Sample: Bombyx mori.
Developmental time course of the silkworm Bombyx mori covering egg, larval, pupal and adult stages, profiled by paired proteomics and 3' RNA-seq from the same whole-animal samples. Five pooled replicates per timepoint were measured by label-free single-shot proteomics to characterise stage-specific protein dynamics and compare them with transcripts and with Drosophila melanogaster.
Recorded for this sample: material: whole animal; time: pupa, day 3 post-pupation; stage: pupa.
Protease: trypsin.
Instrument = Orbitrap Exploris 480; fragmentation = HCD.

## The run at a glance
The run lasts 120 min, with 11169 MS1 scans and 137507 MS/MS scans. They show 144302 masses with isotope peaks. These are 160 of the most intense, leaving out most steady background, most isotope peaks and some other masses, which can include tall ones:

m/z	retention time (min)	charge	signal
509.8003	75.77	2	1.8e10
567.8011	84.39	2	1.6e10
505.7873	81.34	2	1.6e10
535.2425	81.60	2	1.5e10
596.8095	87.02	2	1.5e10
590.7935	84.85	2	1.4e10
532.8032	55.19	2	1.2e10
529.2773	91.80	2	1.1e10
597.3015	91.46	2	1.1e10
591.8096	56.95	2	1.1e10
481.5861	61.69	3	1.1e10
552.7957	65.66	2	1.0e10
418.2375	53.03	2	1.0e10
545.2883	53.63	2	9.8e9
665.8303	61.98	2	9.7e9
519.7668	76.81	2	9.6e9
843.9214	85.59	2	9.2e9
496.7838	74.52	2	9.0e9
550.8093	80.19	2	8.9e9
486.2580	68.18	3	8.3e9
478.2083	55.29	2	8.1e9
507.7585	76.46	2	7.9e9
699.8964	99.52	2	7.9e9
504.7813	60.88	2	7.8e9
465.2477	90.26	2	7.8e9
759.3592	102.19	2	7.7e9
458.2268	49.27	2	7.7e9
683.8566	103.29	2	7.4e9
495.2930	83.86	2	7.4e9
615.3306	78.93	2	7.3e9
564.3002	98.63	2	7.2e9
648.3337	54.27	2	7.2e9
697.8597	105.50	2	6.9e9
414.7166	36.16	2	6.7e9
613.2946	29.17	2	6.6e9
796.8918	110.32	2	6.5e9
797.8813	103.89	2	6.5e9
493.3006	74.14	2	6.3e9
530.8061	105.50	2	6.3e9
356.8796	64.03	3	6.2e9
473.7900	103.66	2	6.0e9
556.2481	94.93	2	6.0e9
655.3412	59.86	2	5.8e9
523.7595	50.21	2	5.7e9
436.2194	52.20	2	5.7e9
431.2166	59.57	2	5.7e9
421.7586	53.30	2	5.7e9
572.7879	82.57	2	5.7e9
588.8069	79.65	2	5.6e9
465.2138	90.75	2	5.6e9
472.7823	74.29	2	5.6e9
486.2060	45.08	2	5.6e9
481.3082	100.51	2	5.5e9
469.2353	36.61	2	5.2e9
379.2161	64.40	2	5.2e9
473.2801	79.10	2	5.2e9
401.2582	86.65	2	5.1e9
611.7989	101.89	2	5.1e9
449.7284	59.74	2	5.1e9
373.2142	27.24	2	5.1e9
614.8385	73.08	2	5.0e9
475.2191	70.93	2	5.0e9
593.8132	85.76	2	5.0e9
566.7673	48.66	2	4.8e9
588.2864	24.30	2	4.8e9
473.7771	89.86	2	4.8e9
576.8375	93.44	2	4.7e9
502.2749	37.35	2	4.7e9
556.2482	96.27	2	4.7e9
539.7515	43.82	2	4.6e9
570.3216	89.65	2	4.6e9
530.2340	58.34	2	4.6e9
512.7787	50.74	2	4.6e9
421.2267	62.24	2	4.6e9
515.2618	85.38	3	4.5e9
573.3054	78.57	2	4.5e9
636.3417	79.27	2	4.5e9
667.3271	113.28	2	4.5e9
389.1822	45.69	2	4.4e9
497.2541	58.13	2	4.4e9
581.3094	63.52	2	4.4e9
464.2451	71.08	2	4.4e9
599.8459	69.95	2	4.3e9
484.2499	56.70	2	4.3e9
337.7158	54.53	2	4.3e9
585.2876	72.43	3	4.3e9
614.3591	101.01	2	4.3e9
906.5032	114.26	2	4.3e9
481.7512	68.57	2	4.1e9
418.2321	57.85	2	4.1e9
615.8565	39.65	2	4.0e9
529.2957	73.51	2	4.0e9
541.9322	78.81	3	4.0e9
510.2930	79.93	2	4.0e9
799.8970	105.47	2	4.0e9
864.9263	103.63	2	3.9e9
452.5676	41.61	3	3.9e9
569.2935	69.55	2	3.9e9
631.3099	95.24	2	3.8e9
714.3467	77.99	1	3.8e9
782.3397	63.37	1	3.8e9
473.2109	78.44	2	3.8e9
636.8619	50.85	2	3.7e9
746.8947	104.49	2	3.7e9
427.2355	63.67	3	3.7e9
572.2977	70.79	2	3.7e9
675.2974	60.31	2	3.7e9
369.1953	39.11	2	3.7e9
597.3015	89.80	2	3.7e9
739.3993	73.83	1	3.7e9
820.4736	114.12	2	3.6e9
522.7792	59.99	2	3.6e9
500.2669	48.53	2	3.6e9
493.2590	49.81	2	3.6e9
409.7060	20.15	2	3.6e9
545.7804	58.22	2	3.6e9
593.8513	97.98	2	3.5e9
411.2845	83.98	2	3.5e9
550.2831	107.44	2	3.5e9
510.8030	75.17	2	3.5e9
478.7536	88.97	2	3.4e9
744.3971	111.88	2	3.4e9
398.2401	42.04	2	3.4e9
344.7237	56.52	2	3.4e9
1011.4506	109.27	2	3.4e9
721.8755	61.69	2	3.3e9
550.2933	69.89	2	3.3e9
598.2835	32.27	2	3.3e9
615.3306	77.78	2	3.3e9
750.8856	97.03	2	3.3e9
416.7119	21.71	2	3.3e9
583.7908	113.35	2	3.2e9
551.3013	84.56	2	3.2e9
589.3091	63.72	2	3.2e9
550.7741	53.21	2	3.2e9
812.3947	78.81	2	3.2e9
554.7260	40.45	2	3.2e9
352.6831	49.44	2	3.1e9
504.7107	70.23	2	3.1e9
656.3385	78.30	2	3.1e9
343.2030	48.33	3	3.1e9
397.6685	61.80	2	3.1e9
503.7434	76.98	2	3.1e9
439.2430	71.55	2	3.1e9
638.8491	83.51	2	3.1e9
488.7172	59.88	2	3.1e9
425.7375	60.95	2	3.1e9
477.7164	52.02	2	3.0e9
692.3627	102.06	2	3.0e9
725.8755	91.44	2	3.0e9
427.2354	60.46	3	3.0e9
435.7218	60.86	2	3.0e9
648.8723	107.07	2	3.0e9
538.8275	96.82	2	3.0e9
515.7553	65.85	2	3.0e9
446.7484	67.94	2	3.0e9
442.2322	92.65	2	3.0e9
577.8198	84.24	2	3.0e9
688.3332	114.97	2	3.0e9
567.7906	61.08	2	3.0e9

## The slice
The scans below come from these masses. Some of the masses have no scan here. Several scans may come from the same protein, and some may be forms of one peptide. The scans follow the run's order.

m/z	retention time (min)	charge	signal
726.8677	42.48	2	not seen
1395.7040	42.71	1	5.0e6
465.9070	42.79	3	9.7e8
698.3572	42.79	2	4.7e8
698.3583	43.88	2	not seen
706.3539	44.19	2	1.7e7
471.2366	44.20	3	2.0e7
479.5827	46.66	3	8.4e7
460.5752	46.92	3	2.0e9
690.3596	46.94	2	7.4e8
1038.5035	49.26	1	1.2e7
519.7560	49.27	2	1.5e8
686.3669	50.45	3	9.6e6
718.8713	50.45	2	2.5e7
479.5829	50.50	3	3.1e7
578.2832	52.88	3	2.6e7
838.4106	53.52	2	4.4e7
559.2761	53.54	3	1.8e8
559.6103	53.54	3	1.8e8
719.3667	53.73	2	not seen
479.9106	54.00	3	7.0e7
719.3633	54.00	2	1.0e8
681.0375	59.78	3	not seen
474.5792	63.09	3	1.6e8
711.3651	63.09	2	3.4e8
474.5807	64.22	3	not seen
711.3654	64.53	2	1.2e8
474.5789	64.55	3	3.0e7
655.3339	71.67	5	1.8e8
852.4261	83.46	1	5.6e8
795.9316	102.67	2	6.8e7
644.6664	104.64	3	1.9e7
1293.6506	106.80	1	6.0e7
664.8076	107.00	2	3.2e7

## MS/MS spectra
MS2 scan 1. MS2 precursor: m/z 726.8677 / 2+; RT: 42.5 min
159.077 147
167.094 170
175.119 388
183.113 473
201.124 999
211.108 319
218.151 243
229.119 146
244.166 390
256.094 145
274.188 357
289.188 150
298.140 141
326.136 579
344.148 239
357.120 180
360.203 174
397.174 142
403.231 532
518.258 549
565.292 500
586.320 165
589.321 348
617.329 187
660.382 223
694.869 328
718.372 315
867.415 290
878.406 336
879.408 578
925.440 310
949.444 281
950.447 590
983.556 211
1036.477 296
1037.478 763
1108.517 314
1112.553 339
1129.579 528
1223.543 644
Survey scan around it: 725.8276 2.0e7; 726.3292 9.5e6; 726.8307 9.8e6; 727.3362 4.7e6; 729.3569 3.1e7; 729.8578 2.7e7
Possible sequences:
1. M(+15.99)QH(+57.02)GLINPEAAAK (confidence 40%)
What each peak is: 201.124 (y2-NH3), 218.151 (y2), 289.188 (y3), 586.320 (y6), 589.321 (y11++), 694.869 (precursor-CH4SO++), 867.415 (b7), 983.556 (y10)

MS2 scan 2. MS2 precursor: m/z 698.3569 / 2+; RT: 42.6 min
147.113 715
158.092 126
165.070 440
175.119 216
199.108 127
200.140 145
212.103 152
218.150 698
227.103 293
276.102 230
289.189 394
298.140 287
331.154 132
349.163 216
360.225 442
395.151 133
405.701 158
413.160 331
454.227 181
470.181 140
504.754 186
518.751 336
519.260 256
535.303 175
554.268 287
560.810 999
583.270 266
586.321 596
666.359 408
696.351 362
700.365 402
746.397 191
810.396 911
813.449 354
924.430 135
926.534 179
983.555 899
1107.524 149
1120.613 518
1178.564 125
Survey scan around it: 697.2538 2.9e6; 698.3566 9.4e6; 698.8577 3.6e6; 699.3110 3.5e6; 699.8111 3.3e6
Possible sequences:
1. M(+15.99)QHGLINPEAAAK (confidence 99%)
What each peak is: 147.113 (y1), 199.108 (int(PE-CO)), 200.140 (y2-H2O), 212.103 (b2-CH4SO), 218.150 (y2), 227.103 (int(PE)), 276.102 (b2), 289.189 (y3), 298.140 (int(PEA)), 349.163 (b3-CH4SO), 360.225 (y4), 395.151 (b3-H2O), 405.701 (b7++), 413.160 (b3), 454.227 (b8++), 470.181 (b4), 518.751 (b9++), 554.268 (b10++), 560.810 (y11++), 583.270 (b5), 586.321 (y6), 666.359 (precursor-CH4SO++), 696.351 (b6), 700.365 (y7), 746.397 (b7-CH4SO), 810.396 (b7), 813.449 (y8), 926.534 (y9), 983.555 (y10), 1107.524 (b10), 1120.613 (y11), 1178.564 (b11)

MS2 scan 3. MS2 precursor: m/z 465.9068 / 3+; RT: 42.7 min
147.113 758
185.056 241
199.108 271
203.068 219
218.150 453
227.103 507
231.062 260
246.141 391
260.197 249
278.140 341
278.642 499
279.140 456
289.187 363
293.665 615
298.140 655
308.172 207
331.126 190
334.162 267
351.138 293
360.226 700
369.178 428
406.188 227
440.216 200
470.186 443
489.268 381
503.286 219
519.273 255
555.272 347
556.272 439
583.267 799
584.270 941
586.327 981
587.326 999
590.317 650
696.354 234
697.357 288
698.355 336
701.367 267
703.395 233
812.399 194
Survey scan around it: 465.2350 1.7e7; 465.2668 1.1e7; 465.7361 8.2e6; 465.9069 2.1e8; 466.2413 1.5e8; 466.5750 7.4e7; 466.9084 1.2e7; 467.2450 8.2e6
Same neutral mass as scan 2, at another charge and at about the same time. Recurring here: that scan's b4, b5, b6, y1, y2, y3, y4 and y6.
Possible sequences:
1. M(+15.99)QHGLINPEAAAK (confidence 99%)
What each peak is: 147.113 (y1), 218.150 (y2), 289.187 (y3), 293.665 (y6++), 298.140 (int(PEA)), 308.172 (int(HGL)), 360.226 (y4), 369.178 (int(PEAA)), 440.216 (int(PEAAA)), 470.186 (b4), 489.268 (y5), 519.273 (b5-CH4SO), 555.272 (a5), 583.267 (b5), 586.327 (y6), 696.354 (b6), 698.355 (precursor++)

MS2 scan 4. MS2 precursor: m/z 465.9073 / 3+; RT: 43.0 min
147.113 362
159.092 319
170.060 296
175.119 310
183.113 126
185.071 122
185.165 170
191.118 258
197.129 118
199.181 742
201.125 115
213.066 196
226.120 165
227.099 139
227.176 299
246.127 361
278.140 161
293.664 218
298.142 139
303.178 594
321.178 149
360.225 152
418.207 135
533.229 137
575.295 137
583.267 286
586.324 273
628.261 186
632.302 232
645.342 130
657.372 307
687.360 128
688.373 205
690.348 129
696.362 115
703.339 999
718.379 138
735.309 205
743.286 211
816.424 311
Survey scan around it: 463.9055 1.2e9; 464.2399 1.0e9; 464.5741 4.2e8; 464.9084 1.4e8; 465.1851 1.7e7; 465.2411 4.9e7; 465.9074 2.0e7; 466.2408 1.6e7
Same neutral mass as scan 2, in a different charge state and at about the same time. The peaks in common include that scan's b5, y1, y4 and y6.
Possible sequences:
1. M(+15.99)QHGLINPEAAAK (confidence 90%)
What each peak is: 147.113 (y1), 201.125 (y2-NH3), 293.664 (y6++), 360.225 (y4), 583.267 (b5), 586.324 (y6)

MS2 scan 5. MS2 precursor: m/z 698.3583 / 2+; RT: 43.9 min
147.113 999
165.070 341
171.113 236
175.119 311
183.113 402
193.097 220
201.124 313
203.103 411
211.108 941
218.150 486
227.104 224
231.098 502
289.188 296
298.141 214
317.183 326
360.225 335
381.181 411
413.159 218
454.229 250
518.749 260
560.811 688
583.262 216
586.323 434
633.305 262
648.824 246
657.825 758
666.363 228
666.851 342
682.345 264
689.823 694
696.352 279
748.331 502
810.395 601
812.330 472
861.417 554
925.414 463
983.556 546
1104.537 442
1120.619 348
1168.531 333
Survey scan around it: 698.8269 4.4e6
The same neutral mass as scan 4, in a different charge state. Shared peaks include scan 4's b5, y1, y4 and y6.
Possible sequences:
1. M(+15.99)QHGLINPEAAAK (confidence 99%)
What each peak is: 147.113 (y1), 201.124 (y2-NH3), 218.150 (y2), 289.188 (y3), 298.141 (int(PEA)), 360.225 (y4), 413.159 (b3), 454.229 (b8++), 518.749 (b9++), 560.811 (y11++), 583.262 (b5), 586.323 (y6), 666.363 (precursor-CH4SO++), 696.352 (b6), 810.395 (b7), 983.556 (y10), 1120.619 (y11)

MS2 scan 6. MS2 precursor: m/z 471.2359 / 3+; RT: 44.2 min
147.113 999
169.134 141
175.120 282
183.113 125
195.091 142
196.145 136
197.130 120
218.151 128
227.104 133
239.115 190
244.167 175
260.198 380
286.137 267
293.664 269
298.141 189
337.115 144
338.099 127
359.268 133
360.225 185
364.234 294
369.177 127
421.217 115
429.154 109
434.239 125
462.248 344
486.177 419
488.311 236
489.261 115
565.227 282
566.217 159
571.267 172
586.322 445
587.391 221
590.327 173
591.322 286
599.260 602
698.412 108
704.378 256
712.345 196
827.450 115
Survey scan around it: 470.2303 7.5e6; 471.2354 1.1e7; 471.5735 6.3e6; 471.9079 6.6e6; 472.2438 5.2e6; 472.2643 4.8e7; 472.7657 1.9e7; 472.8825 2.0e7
Compared with scan 5, this peptide measures about 15.98 Da heavier. Recurring here: that scan's y1, y2, y4 and y6. Shifted by that mass: that scan's b3 to 429.154, b5 to 599.260, b6 to 712.345.
Possible sequences:
1. M(+31.99)QHGLINPEAAAK (confidence 85%)
What each peak is: 147.113 (y1), 218.151 (y2), 293.664 (y6++), 298.141 (int(PEA)), 360.225 (y4), 369.177 (int(PEAA)), 429.154 (b3), 486.177 (b4), 571.267 (a5), 586.322 (y6), 599.260 (b5), 712.345 (b6)

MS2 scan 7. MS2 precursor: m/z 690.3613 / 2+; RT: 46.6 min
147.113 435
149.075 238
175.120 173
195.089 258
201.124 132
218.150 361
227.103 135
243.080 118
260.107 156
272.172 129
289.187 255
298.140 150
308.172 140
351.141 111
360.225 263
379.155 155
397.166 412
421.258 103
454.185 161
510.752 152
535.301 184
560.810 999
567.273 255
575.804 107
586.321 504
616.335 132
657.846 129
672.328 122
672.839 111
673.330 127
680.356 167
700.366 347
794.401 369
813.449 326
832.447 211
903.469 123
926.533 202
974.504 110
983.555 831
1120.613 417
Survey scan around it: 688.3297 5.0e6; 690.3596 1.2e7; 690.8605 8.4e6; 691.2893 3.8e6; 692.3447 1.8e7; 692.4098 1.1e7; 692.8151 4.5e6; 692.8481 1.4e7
Against scan 3, this peptide measures about 15.99 Da lighter. Recurring here: scan 3's y1, y2, y3, y4 and y6. Moved by the same mass: that scan's b4 to 454.185, b5 to 567.273, b6 to 680.356.
Possible sequences:
1. MQHGLINPEAAAK (confidence 99%)
What each peak is: 147.113 (y1), 195.089 (int(HG)), 201.124 (y2-NH3), 218.150 (y2), 227.103 (int(PE)), 243.080 (b2-NH3), 260.107 (b2), 289.187 (y3), 298.140 (int(PEA)), 308.172 (int(HGL)), 360.225 (y4), 379.155 (b3-H2O), 397.166 (b3), 421.258 (int(HGLI)), 454.185 (b4), 510.752 (b9++), 560.810 (y11++), 567.273 (b5), 586.321 (y6), 680.356 (b6), 700.366 (y7), 794.401 (b7), 813.449 (y8), 926.533 (y9), 983.555 (y10), 1120.613 (y11)

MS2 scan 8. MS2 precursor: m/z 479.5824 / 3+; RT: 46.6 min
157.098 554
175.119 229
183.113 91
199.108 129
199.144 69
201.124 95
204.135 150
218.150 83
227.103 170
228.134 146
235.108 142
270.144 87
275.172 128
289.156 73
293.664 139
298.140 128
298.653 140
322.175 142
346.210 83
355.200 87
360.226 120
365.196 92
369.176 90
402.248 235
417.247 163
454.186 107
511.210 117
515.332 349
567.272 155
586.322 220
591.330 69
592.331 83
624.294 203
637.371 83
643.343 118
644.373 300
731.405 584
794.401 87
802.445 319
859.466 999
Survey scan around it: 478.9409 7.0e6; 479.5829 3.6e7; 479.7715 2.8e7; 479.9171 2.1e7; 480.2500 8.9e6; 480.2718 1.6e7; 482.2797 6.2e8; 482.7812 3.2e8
Possible sequences: unidentified

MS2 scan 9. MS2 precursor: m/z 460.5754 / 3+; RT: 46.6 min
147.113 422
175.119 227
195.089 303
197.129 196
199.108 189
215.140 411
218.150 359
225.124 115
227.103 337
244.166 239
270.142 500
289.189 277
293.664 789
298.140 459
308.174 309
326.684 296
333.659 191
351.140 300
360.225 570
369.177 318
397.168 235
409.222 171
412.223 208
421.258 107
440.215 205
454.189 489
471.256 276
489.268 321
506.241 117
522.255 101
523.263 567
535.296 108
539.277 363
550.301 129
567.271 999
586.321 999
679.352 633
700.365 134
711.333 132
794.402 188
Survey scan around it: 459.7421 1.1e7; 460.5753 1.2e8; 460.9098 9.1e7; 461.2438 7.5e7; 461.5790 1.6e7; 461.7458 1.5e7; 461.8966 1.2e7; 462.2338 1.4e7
Same neutral mass as scan 7, in a different charge state and at about the same time. Recurring here: scan 7's b5, b7, y1, y2, y3, y4, y6 and y7.
Possible sequences:
1. MQHGLINPEAAAK (confidence 99%)
What each peak is: 147.113 (y1), 195.089 (int(HG)), 199.108 (int(PE-CO)), 218.150 (y2), 227.103 (int(PE)), 289.189 (y3), 293.664 (y6++), 298.140 (int(PEA)), 308.174 (int(HGL)), 360.225 (y4), 369.177 (int(PEAA)), 397.168 (b3), 421.258 (int(HGLI)), 440.215 (int(PEAAA)), 454.189 (b4), 471.256 (y5-H2O), 489.268 (y5), 539.277 (a5), 567.271 (b5), 586.321 (y6), 700.365 (y7), 794.402 (b7)

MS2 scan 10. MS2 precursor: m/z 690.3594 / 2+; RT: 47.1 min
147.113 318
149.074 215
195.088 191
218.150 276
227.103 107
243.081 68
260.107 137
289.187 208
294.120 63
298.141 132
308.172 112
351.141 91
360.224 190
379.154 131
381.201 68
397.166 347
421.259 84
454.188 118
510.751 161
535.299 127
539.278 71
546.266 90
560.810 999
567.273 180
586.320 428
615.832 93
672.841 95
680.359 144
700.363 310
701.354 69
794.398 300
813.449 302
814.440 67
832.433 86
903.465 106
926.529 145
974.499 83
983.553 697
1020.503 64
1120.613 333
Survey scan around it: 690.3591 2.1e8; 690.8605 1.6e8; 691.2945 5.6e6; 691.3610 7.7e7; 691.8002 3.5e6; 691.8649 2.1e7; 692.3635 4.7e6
Same neutral mass as scan 9, at another charge and at about the same time. Shared peaks include scan 9's b5, b7, y1, y2, y3, y4, y6 and y7.
Possible sequences:
1. MQHGLINPEAAAK (confidence 99%)
What each peak is: 147.113 (y1), 195.088 (int(HG)), 218.150 (y2), 227.103 (int(PE)), 243.081 (b2-NH3), 260.107 (b2), 289.187 (y3), 298.141 (int(PEA)), 308.172 (int(HGL)), 360.224 (y4), 379.154 (b3-H2O), 397.166 (b3), 421.259 (int(HGLI)), 454.188 (b4), 510.751 (b9++), 539.278 (a5), 546.266 (b10++), 560.810 (y11++), 567.273 (b5), 586.320 (y6), 615.832 (y12-H2O++), 680.359 (b6), 700.363 (y7), 794.398 (b7), 813.449 (y8), 926.529 (y9), 983.553 (y10), 1020.503 (b9), 1120.613 (y11)

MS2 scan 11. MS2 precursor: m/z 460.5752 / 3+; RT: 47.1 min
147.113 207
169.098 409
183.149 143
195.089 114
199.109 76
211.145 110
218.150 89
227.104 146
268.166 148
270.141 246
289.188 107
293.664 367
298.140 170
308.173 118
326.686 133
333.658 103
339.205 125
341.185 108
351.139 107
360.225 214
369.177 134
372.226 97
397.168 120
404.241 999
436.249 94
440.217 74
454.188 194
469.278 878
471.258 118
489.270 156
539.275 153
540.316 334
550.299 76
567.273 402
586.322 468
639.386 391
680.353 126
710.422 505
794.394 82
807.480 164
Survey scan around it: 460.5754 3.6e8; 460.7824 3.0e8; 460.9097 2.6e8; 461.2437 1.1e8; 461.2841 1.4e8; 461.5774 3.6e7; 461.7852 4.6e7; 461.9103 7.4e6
Same neutral mass as scan 10, at another charge and at about the same time. Recurring here: scan 10's b5, b6, b7, y1, y2, y3, y4 and y6.
Possible sequences:
1. MQHGLINPEAAAK (confidence 99%)
What each peak is: 147.113 (y1), 218.150 (y2), 289.188 (y3), 293.664 (y6++), 298.140 (int(PEA)), 308.173 (int(HGL)), 360.225 (y4), 369.177 (int(PEAA)), 397.168 (b3), 440.217 (int(PEAAA)), 454.188 (b4), 471.258 (y5-H2O), 489.270 (y5), 539.275 (a5), 567.273 (b5), 586.322 (y6), 680.353 (b6), 794.394 (b7)

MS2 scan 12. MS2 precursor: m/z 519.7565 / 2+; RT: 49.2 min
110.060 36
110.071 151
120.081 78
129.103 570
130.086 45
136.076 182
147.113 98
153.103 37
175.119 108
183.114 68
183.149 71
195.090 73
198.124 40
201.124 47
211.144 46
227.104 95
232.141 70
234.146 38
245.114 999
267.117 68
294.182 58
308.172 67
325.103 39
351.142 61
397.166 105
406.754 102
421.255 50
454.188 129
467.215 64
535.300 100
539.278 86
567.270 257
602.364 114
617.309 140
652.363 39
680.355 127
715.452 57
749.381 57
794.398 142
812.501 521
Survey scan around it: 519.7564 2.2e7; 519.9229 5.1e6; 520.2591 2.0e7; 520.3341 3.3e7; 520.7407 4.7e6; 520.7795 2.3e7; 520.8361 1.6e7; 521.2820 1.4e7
Against scan 11, the neutral mass is about 341.21 Da lighter. The peaks in common include scan 11's b3, b4, b5, b6 and b7. Shifted by that mass: scan 11's y6 to 245.114 (y2 here).
Possible sequences:
1. MQHGLINPE (confidence 99%)
What each peak is: 110.071 (immonium H), 227.104 (y2-H2O), 245.114 (y2), 308.172 (int(HGL)), 397.166 (b3), 421.255 (int(HGLI)), 454.188 (b4), 539.278 (a5), 567.270 (b5), 652.363 (a6), 680.355 (b6), 794.398 (b7)

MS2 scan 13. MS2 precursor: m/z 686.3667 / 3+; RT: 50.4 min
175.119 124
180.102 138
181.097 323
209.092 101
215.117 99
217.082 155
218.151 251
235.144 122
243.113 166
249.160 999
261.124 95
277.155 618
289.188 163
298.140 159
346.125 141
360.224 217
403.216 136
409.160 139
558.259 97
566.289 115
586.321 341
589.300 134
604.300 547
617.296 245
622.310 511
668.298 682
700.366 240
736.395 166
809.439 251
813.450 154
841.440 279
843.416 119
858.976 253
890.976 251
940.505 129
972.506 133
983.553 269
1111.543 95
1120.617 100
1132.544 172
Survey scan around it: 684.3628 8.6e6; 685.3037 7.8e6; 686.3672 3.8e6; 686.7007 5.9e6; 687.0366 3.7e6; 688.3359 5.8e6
Against scan 5, the neutral mass is about 661.38 Da heavier. Recurring here: that scan's y2, y3, y4, y6, y10 and y11.
Possible sequences:
1. IYVTK(+57.02)M(+15.99)QHGLINPEAAAK (confidence 70%)
What each peak is: 218.151 (y2), 249.160 (a2), 277.155 (b2), 289.188 (y3), 298.140 (int(PEA)), 360.224 (y4), 566.289 (b9++), 586.321 (y6), 700.366 (y7), 736.395 (b12++), 809.439 (y15-CH4SO++), 813.450 (y8), 841.440 (y15++), 858.976 (y16-CH4SO++), 890.976 (y16++), 940.505 (y17-CH4SO++), 972.506 (y17++), 983.553 (y10), 1120.617 (y11)

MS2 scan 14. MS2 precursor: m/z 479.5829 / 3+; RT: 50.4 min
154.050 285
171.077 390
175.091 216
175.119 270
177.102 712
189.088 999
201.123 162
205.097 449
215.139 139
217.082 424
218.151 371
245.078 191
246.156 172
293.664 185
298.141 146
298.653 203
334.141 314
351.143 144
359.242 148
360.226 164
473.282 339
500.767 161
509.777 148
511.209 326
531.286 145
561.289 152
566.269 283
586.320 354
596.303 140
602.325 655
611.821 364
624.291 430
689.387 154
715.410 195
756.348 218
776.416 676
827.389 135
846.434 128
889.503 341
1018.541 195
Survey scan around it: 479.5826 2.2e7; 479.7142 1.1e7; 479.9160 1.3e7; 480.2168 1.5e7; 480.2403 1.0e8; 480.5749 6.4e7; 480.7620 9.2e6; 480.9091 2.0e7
Possible sequences:
1. (+57.02)-MQHGLINPEAAAK (confidence 20%)
2. MQH(+57.02)GLINPEAAAK (confidence 15%)
The doubt is over which residue is modified.
What each peak is, taking the likeliest candidate: 201.123 (y2-NH3), 218.151 (y2), 293.664 (y6++), 360.226 (y4), 511.209 (b4), 566.269 (b10-NH3++), 586.320 (y6), 596.303 (a5), 624.291 (b5)

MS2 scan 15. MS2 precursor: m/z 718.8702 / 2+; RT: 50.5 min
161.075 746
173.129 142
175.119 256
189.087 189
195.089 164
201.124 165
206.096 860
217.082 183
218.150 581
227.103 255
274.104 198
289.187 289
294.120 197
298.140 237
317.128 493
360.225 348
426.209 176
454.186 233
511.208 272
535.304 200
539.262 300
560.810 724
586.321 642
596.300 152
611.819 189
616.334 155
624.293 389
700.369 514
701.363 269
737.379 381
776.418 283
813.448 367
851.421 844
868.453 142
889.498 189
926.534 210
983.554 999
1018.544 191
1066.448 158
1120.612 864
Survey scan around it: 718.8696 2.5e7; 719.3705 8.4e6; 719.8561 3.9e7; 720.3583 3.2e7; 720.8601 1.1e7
Compared with scan 7, this peptide measures about 57.02 Da heavier. The peaks in common include scan 7's y4, y6, y7, y8, y9, y10, y11 and y11++. Shifted by that mass: scan 7's b2 to 317.128, b3 to 454.186, b4 to 511.208, b5 to 624.293, b6 to 737.379.
Possible sequences:
1. (+57.02)-MQHGLINPEAAAK (confidence 70%)
What each peak is: 161.075 (a1), 195.089 (int(HG)), 201.124 (y2-NH3), 218.150 (y2), 227.103 (int(PE)), 289.187 (y3), 298.140 (int(PEA)), 317.128 (b2), 360.225 (y4), 426.209 (b7++), 454.186 (b3), 511.208 (b4), 539.262 (b9++), 560.810 (y11++), 586.321 (y6), 596.300 (a5), 624.293 (b5), 700.369 (y7), 737.379 (b6), 813.448 (y8), 851.421 (b7), 926.534 (y9), 983.554 (y10), 1120.612 (y11)

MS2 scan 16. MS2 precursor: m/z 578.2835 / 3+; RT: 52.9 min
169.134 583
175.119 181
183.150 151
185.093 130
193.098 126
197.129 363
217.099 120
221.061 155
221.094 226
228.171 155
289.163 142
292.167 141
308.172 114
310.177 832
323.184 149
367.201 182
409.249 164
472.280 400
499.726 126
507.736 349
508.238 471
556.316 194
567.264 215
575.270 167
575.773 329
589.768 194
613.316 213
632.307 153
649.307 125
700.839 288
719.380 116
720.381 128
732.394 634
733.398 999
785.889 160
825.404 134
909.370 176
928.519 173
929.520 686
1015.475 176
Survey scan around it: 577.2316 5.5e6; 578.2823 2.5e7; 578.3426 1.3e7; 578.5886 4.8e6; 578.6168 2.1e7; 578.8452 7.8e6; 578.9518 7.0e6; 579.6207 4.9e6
Possible sequences:
1. YGIHK(+57.02)ENDYFVYK (confidence 20%)
2. YGIH(+57.02)KENDYFVYK (confidence 10%)
The doubt is over which residue is modified.
What each peak is, taking the likeliest candidate: 193.098 (a2), 221.094 (b2), 292.167 (y2-H2O), 310.177 (y2), 409.249 (y3), 507.736 (b8++), 556.316 (y4), 719.380 (y5)

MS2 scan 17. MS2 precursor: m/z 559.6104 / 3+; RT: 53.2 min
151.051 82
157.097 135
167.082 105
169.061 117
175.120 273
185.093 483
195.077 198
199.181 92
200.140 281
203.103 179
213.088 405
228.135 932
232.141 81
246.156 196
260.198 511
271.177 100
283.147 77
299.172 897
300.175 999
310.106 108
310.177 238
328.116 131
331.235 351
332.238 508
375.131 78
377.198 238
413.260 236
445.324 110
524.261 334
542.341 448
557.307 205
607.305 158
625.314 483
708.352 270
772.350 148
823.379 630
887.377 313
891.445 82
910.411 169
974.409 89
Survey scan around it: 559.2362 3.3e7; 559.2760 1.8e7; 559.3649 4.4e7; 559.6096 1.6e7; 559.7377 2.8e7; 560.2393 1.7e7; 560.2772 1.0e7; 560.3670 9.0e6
Possible sequences:
1. YGIHKENDYFVYK via the M+1 peak (confidence 35%)
What each peak is: 310.177 (y2)

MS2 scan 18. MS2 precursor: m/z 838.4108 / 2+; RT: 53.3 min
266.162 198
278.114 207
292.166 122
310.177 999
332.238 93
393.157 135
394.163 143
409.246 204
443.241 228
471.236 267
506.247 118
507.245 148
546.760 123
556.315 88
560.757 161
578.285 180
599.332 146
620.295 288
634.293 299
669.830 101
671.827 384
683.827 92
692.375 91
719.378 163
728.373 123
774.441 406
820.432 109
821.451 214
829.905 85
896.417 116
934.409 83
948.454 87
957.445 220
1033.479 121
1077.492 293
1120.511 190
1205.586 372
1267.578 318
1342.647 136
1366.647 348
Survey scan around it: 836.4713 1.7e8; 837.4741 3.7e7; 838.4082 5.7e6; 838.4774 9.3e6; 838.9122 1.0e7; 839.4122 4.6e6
Possible sequences:
1. YGIHKENDYFVYK (confidence 99%)
What each peak is: 266.162 (int(HK)), 292.166 (y2-H2O), 310.177 (y2), 409.246 (y3), 443.241 (a4), 471.236 (b4), 556.315 (y4), 560.757 (b9++), 599.332 (b5), 634.293 (b10++), 671.827 (y10++), 683.827 (b11++), 719.378 (y5), 728.373 (b6), 829.905 (precursor-NH3++), 948.454 (y7), 957.445 (b8), 1077.492 (y8), 1120.511 (b9), 1205.586 (y9), 1267.578 (b10), 1342.647 (y10), 1366.647 (b11)

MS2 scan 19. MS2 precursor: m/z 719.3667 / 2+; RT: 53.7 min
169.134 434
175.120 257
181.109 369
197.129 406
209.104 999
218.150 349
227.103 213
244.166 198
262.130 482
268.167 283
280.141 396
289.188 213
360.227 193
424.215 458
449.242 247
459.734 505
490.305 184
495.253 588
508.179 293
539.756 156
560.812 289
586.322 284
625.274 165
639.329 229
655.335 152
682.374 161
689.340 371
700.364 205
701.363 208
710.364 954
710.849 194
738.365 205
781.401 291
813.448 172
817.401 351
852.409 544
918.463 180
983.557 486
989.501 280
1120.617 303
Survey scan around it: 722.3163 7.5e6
Against scan 5, the neutral mass is about 42.02 Da heavier. The peaks in common include that scan's y2, y3, y4, y6, y10, y11 and y11++. Shifted by that mass, divided by the ion's charge: scan 5's b5 to 625.274, b6 to 738.365, b7 to 852.409, b9++ to 539.756.
Possible sequences:
1. (+42.01)-M(+15.99)QHGLINPEAAAK (confidence 65%)
What each peak is: 218.150 (y2), 289.188 (y3), 360.227 (y4), 539.756 (b9++), 560.812 (y11++), 586.322 (y6), 625.274 (b5), 700.364 (y7), 710.364 (precursor-H2O++), 710.849 (precursor-NH3++), 738.365 (b6), 813.448 (y8), 852.409 (b7), 983.557 (y10), 1120.617 (y11)

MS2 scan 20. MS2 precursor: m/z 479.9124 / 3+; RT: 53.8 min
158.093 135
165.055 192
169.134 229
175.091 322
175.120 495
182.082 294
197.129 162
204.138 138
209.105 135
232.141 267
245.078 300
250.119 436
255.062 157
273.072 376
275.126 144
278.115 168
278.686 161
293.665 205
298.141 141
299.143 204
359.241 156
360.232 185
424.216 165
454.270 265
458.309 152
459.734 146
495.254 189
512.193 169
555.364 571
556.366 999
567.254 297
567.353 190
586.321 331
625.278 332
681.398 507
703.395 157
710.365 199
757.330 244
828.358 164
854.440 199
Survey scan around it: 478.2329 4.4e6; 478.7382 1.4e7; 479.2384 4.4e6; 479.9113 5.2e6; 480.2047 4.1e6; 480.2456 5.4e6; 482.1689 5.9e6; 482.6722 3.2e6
Possible sequences: not identified

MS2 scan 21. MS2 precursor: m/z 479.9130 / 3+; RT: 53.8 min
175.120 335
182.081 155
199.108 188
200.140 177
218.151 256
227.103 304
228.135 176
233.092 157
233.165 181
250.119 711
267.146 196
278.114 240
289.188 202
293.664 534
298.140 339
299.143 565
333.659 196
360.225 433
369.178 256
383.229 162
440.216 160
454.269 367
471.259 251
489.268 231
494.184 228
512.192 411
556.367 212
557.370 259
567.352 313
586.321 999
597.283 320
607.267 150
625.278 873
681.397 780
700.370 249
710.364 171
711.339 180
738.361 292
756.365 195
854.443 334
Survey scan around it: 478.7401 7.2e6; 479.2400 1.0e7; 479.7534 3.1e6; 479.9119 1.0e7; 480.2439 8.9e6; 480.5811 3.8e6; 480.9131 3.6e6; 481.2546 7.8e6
Relative to scan 5, the neutral mass is about 42.02 Da heavier. Recurring here: that scan's y2, y3, y4 and y6. Shifted by that mass: that scan's b5 to 625.278, b6 to 738.361.
Possible sequences:
1. (+42.01)-M(+15.99)QHGLINPEAAAK (confidence 80%)
2. (+42.01)-MQH(+15.99)GLINPEAAAK (confidence 10%)
The doubt is over which residue is modified.
What each peak is, taking the likeliest candidate: 199.108 (int(PE-CO)), 200.140 (y2-H2O), 218.151 (y2), 227.103 (int(PE)), 228.135 (int(IN)), 289.188 (y3), 293.664 (y6++), 298.140 (int(PEA)), 360.225 (y4), 369.178 (int(PEAA)), 440.216 (int(PEAAA)), 471.259 (y5-H2O), 489.268 (y5), 494.184 (b4-H2O), 512.192 (b4), 586.321 (y6), 597.283 (a5), 607.267 (b5-H2O), 625.278 (b5), 700.370 (y7), 710.364 (a6), 738.361 (b6)

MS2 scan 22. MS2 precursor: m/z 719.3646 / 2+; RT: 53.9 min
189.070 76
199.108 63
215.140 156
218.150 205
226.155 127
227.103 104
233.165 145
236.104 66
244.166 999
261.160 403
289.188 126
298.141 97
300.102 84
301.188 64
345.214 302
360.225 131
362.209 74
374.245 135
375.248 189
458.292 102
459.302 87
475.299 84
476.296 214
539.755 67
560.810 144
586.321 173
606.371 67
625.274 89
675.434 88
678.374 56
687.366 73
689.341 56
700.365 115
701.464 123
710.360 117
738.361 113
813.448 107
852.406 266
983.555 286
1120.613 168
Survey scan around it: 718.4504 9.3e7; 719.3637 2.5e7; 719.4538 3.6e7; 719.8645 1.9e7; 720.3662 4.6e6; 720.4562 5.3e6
Against scan 5, this peptide measures about 42.01 Da heavier. Recurring here: that scan's y2, y3, y4, y6, y10, y11 and y11++. Shifted by that mass, divided by the ion's charge: scan 5's b5 to 625.274, b6 to 738.361, b7 to 852.406, b9++ to 539.755.
Possible sequences:
1. (+42.01)-M(+15.99)QHGLINPEAAAK (confidence 75%)
What each peak is: 218.150 (y2), 289.188 (y3), 298.141 (int(PEA)), 300.102 (b2-H2O), 360.225 (y4), 539.755 (b9++), 560.810 (y11++), 586.321 (y6), 625.274 (b5), 687.366 (precursor-CH4SO++), 700.365 (y7), 710.360 (precursor-H2O++), 738.361 (b6), 813.448 (y8), 852.406 (b7), 983.555 (y10), 1120.613 (y11)

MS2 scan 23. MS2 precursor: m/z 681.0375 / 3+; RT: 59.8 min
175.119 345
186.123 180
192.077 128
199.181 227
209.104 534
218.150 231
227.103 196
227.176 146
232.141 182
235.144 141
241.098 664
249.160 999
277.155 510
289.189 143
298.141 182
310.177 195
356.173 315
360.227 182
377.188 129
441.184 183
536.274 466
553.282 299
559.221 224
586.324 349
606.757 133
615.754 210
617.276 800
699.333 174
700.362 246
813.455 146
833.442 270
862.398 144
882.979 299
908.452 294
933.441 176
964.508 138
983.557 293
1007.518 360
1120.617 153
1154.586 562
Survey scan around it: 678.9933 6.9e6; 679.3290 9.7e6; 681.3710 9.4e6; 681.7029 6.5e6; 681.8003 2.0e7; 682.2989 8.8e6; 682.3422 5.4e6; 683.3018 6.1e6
Relative to scan 7, this peptide measures about 661.38 Da heavier. Recurring here: that scan's y2, y3, y4, y6, y7, y8, y10 and y11.
Possible sequences:
1. IYVTK(+57.02)MQHGLINPEAAAK (confidence 60%)
2. IYVTKM(+57.02)QHGLINPEAAAK (confidence 10%)
The doubt is over which residue is modified.
What each peak is, taking the likeliest candidate: 218.150 (y2), 249.160 (a2), 277.155 (b2), 289.189 (y3), 298.141 (int(PEA)), 360.227 (y4), 586.324 (y6), 700.362 (y7), 813.455 (y8), 833.442 (y15++), 882.979 (y16++), 964.508 (y17++), 983.557 (y10), 1120.617 (y11)

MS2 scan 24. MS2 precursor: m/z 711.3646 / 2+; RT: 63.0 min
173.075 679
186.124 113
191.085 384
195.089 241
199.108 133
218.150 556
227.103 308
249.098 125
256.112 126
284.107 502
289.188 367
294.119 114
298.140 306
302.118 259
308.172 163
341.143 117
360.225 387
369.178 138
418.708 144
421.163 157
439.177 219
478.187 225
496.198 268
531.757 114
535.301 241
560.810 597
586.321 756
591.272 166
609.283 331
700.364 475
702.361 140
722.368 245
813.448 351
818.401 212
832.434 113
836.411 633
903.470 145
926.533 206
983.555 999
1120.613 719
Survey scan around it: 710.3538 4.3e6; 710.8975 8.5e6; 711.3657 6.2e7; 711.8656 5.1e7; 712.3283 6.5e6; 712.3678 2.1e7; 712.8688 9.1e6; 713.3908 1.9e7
Compared with scan 7, this peptide measures about 42.01 Da heavier. Shared peaks include scan 7's y4, y6, y7, y8, y9, y10, y11 and y11++. Shifted by that mass: that scan's b2 to 302.118, b3 to 439.177, b4 to 496.198, b5 to 609.283, b6 to 722.368.
Possible sequences:
1. (+42.01)-MQHGLINPEAAAK (confidence 55%)
What each peak is: 195.089 (int(HG)), 199.108 (int(PE-CO)), 218.150 (y2), 227.103 (int(PE)), 284.107 (b2-H2O), 289.188 (y3), 298.140 (int(PEA)), 302.118 (b2), 308.172 (int(HGL)), 360.225 (y4), 369.178 (int(PEAA)), 418.708 (b7++), 421.163 (b3-H2O), 439.177 (b3), 478.187 (b4-H2O), 496.198 (b4), 531.757 (b9++), 560.810 (y11++), 586.321 (y6), 591.272 (b5-H2O), 609.283 (b5), 700.364 (y7), 702.361 (precursor-H2O++), 722.368 (b6), 813.448 (y8), 818.401 (b7-H2O), 836.411 (b7), 926.533 (y9), 983.555 (y10), 1120.613 (y11)

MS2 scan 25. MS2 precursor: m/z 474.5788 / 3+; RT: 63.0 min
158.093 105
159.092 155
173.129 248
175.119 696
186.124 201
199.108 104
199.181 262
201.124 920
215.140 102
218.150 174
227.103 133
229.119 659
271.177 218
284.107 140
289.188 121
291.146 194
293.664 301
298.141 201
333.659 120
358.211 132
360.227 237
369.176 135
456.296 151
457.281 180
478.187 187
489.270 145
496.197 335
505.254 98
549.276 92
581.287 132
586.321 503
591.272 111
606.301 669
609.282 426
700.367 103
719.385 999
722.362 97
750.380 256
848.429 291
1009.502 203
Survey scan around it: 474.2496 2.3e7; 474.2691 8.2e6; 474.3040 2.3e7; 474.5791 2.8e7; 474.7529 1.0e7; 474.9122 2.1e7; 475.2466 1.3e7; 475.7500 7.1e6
Against scan 7, this peptide measures about 42.01 Da heavier. Recurring here: that scan's y2, y3, y4, y6 and y7. Moved by the same mass: scan 7's b4 to 496.197, b5 to 609.282, b6 to 722.362.
Possible sequences:
1. (+42.01)-MQHGLINPEAAAK (confidence 85%)
What each peak is: 201.124 (y2-NH3), 218.150 (y2), 271.177 (y3-H2O), 284.107 (b2-H2O), 289.188 (y3), 293.664 (y6++), 298.141 (int(PEA)), 360.227 (y4), 369.176 (int(PEAA)), 478.187 (b4-H2O), 489.270 (y5), 496.197 (b4), 581.287 (a5), 586.321 (y6), 591.272 (b5-H2O), 609.282 (b5), 700.367 (y7), 722.362 (b6)

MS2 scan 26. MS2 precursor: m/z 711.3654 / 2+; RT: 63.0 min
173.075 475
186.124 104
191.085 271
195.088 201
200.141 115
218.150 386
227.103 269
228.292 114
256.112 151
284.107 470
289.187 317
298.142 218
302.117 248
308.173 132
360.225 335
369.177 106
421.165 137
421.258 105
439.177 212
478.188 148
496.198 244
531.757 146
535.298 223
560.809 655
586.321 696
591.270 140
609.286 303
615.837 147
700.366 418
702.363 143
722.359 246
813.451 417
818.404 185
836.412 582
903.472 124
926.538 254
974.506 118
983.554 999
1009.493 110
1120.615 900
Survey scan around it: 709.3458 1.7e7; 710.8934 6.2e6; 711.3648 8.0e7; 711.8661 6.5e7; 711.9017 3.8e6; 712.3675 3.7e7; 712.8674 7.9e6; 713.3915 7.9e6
Compared with scan 5, the neutral mass is about 26.01 Da heavier. The peaks in common include that scan's y2, y3, y4, y6, y10, y11 and y11++. Shifted by that mass, divided by the ion's charge: scan 5's b3 to 439.177, b5 to 609.286, b6 to 722.359, b7 to 836.412, b9++ to 531.757.
Possible sequences:
1. (+26.02)-M(+15.99)QHGLINPEAAAK (confidence 65%)
What each peak is: 195.088 (int(HG)), 200.141 (y2-H2O), 218.150 (y2), 227.103 (int(PE)), 284.107 (b2-H2O), 289.187 (y3), 298.142 (int(PEA)), 302.117 (b2), 308.173 (int(HGL)), 360.225 (y4), 369.177 (int(PEAA)), 421.165 (b3-H2O), 421.258 (int(HGLI)), 439.177 (b3), 478.188 (b4-H2O), 496.198 (b4), 531.757 (b9++), 560.809 (y11++), 586.321 (y6), 591.270 (b5-H2O), 609.286 (b5), 615.837 (y12-H2O++), 700.366 (y7), 702.363 (precursor-H2O++), 722.359 (b6), 813.451 (y8), 818.404 (b7-H2O), 836.412 (b7), 926.538 (y9), 983.554 (y10), 1120.615 (y11)

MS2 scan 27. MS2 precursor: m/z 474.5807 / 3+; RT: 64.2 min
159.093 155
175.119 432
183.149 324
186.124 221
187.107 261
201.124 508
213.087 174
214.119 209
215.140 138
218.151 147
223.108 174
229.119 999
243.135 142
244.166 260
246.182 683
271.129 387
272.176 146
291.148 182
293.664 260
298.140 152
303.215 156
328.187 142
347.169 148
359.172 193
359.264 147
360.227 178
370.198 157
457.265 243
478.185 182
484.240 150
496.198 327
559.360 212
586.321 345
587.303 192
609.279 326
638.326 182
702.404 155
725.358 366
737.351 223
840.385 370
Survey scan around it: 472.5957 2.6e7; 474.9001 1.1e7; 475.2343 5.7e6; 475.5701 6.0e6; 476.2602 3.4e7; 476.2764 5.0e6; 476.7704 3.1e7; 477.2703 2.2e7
Possible sequences:
1. (+26.02)-M(+15.99)QHGLINPEAAAK (confidence 30%)
2. (+26.02)-MQH(+15.99)GLINPEAAAK (confidence 5%)
The doubt is over which residue is modified.
What each peak is, taking the likeliest candidate: 201.124 (y2-NH3), 214.119 (int(AAA)), 218.151 (y2), 293.664 (y6++), 298.140 (int(PEA)), 360.227 (y4), 478.185 (b4-H2O), 496.198 (b4), 586.321 (y6), 609.279 (b5)

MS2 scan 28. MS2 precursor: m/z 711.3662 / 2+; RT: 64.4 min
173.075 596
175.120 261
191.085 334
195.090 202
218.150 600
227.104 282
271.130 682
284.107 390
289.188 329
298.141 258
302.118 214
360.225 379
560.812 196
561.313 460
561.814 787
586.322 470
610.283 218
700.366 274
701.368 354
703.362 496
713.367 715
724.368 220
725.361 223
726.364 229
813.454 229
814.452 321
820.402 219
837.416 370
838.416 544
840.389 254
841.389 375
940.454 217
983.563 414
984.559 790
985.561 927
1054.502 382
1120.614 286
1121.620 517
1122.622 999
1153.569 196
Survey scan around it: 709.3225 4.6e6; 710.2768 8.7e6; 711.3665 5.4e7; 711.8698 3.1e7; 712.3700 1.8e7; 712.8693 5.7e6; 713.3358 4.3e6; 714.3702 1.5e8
Against scan 5, the neutral mass is about 26.02 Da heavier. The peaks in common include that scan's y2, y3, y4, y6, y10, y11 and y11++.
Possible sequences:
1. (+26.02)-M(+15.99)QHGLINPEAAAK (confidence 75%)
What each peak is: 218.150 (y2), 284.107 (b2-H2O), 289.188 (y3), 298.141 (int(PEA)), 302.118 (b2), 360.225 (y4), 560.812 (y11++), 586.322 (y6), 700.366 (y7), 813.454 (y8), 983.563 (y10), 1120.614 (y11)

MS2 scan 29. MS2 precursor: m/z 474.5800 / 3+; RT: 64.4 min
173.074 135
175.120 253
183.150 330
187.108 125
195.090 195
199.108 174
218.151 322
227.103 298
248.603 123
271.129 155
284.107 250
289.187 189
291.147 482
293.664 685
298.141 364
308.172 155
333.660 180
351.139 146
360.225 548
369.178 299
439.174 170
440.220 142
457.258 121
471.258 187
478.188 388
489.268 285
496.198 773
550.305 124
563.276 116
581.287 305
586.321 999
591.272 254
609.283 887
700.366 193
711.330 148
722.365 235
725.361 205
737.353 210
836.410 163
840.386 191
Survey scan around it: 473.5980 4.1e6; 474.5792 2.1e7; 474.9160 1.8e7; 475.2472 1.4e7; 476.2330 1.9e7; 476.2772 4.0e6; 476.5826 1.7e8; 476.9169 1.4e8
Against scan 5, the neutral mass is about 26.02 Da heavier. Recurring here: that scan's y2, y3, y4 and y6. Moved by the same mass: scan 5's b3 to 439.174, b5 to 609.283, b6 to 722.365, b7 to 836.410.
Possible sequences:
1. (+26.02)-M(+15.99)QHGLINPEAAAK (confidence 85%)
What each peak is: 199.108 (int(PE-CO)), 218.151 (y2), 227.103 (int(PE)), 248.603 (b4++), 284.107 (b2-H2O), 289.187 (y3), 293.664 (y6++), 298.141 (int(PEA)), 308.172 (int(HGL)), 360.225 (y4), 369.178 (int(PEAA)), 439.174 (b3), 471.258 (y5-H2O), 478.188 (b4-H2O), 489.268 (y5), 496.198 (b4), 581.287 (a5), 586.321 (y6), 591.272 (b5-H2O), 609.283 (b5), 700.366 (y7), 722.365 (b6), 836.410 (b7)

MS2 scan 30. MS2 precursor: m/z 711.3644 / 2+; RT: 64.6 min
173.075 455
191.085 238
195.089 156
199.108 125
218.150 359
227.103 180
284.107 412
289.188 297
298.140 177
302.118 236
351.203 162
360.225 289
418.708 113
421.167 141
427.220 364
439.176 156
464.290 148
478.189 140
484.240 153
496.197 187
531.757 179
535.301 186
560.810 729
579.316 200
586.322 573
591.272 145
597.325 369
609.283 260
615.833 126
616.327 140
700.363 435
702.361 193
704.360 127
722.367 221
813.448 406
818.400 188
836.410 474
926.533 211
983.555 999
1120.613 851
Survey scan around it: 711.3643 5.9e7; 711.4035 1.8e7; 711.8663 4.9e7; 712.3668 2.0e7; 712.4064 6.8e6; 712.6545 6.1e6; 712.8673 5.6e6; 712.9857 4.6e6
The same neutral mass as scan 25, at another charge, but 2 min later. The peaks in common include scan 25's b4, b5, b6, y2, y3, y4, y6 and y7.
Possible sequences:
1. (+42.01)-MQHGLINPEAAAK (confidence 55%)
What each peak is: 195.089 (int(HG)), 199.108 (int(PE-CO)), 218.150 (y2), 227.103 (int(PE)), 284.107 (b2-H2O), 289.188 (y3), 298.140 (int(PEA)), 302.118 (b2), 360.225 (y4), 418.708 (b7++), 421.167 (b3-H2O), 439.176 (b3), 478.189 (b4-H2O), 496.197 (b4), 531.757 (b9++), 560.810 (y11++), 586.322 (y6), 591.272 (b5-H2O), 609.283 (b5), 615.833 (y12-H2O++), 616.327 (y12-NH3++), 700.363 (y7), 702.361 (precursor-H2O++), 704.360 (b6-H2O), 722.367 (b6), 813.448 (y8), 818.400 (b7-H2O), 836.410 (b7), 926.533 (y9), 983.555 (y10), 1120.613 (y11)

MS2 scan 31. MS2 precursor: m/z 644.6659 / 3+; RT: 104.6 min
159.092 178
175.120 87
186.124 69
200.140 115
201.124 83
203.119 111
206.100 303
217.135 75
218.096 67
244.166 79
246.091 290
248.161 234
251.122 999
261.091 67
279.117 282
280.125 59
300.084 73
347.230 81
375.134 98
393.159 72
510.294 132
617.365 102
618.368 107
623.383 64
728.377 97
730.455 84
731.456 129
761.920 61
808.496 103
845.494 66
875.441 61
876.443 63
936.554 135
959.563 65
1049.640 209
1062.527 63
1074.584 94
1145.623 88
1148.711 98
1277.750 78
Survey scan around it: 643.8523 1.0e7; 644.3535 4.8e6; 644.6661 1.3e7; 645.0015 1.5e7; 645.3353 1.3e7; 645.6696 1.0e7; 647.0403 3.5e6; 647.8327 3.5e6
Possible sequences:
1. MFMNMEVLQK(+57.02)IYVTK (confidence 90%)
What each peak is: 201.124 (int(VT)), 218.096 (int(MN-CO)), 246.091 (int(MN)), 248.161 (y2), 251.122 (a2), 261.091 (int(ME)), 279.117 (b2), 347.230 (y3), 375.134 (int(NME)), 393.159 (int(FMN)), 510.294 (y4), 623.383 (y5), 761.920 (y12++), 808.496 (y6), 936.554 (y7), 1049.640 (y8), 1148.711 (y9), 1277.750 (y10)

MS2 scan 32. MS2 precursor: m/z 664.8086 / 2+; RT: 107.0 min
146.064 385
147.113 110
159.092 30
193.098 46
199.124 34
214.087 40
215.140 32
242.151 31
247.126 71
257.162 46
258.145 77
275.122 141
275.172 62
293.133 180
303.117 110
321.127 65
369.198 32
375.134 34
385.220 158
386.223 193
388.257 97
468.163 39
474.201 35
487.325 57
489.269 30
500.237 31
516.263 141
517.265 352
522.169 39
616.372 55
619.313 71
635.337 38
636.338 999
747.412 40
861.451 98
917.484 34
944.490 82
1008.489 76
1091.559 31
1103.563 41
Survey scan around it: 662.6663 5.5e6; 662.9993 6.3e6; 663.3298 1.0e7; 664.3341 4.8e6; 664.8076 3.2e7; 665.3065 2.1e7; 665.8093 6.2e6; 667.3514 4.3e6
Possible sequences:
1. (+42.01)-MFM(+15.99)NMEVLQK (confidence 80%)
What each peak is: 146.064 (a1), 147.113 (y1), 257.162 (y2-H2O), 258.145 (y2-NH3), 275.172 (y2), 293.133 (a2), 303.117 (b2-H2O), 321.127 (b2), 375.134 (int(NME)), 388.257 (y3), 468.163 (b3), 474.201 (int(NMEV)), 487.325 (y4), 522.169 (int(M(+15.99)NME)), 616.372 (y5), 747.412 (y6), 861.451 (y7), 944.490 (y8-CH4SO), 1008.489 (y8), 1091.559 (y9-CH4SO)

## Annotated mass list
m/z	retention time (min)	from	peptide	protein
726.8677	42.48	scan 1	M(+15.99)QH(+57.02)GLINPEAAAK (only a guess)	SP2, if the peptide is right
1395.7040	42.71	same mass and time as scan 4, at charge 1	M(+15.99)QHGLINPEAAAK	SP2
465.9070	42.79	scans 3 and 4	M(+15.99)QHGLINPEAAAK	SP2
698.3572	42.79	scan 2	M(+15.99)QHGLINPEAAAK	SP2
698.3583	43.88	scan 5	M(+15.99)QHGLINPEAAAK	SP2
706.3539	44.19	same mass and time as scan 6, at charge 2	M(+31.99)QHGLINPEAAAK	SP2
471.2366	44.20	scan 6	M(+31.99)QHGLINPEAAAK	SP2
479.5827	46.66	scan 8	not assigned	-
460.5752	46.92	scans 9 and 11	MQHGLINPEAAAK	SP2
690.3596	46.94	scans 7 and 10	MQHGLINPEAAAK	SP2
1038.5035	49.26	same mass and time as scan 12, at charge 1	MQHGLINPE	SP2
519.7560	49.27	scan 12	MQHGLINPE	SP2
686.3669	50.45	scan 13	IYVTK(+57.02)M(+15.99)QHGLINPEAAAK (uncertain)	SP2, if the peptide is right
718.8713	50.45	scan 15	(+57.02)-MQHGLINPEAAAK (uncertain)	SP2, if the peptide is right
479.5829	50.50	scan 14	(+57.02)-MQHGLINPEAAAK (only a guess)	SP2, if the peptide is right
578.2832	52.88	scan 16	YGIHK(+57.02)ENDYFVYK (only a guess)	SP2, if the peptide is right
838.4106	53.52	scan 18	YGIHKENDYFVYK	SP2
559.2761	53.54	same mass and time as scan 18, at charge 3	YGIHKENDYFVYK	SP2
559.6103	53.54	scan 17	YGIHKENDYFVYK via the M+1 peak (only a guess)	SP2, if the peptide is right
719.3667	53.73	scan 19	(+42.01)-M(+15.99)QHGLINPEAAAK (uncertain)	SP2, if the peptide is right
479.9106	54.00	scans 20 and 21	(+42.01)-M(+15.99)QHGLINPEAAAK (site uncertain)	SP2
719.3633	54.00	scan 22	(+42.01)-M(+15.99)QHGLINPEAAAK (uncertain)	SP2, if the peptide is right
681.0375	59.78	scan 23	IYVTK(+57.02)MQHGLINPEAAAK (uncertain)	SP2, if the peptide is right
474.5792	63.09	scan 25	(+42.01)-MQHGLINPEAAAK	SP2
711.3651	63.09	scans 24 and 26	(+26.02)-M(+15.99)QHGLINPEAAAK (uncertain)	SP2, if the peptide is right
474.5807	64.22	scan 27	(+26.02)-M(+15.99)QHGLINPEAAAK (only a guess)	SP2, if the peptide is right
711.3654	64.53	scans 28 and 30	(+26.02)-M(+15.99)QHGLINPEAAAK (uncertain)	SP2, if the peptide is right
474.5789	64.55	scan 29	(+26.02)-M(+15.99)QHGLINPEAAAK	SP2
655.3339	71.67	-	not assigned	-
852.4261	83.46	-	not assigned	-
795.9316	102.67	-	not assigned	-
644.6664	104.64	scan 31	MFMNMEVLQK(+57.02)IYVTK	SP2
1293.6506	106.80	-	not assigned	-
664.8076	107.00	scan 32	(+42.01)-MFM(+15.99)NMEVLQK (uncertain)	SP2, if the peptide is right

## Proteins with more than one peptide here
- Scans 2, 3, 4, 5, 6, 7, 9, 10, 11, 12, 18, 21, 25, 29 and 31: 4 peptides of Sex-specific storage-protein 2 (SP2, P20613). These scans cover residues 169-209 of its 704 residues. Scans 1, 13, 14, 15, 16, 17, 19, 22, 23, 24, 26, 27, 28, 30 and 32 may belong here too.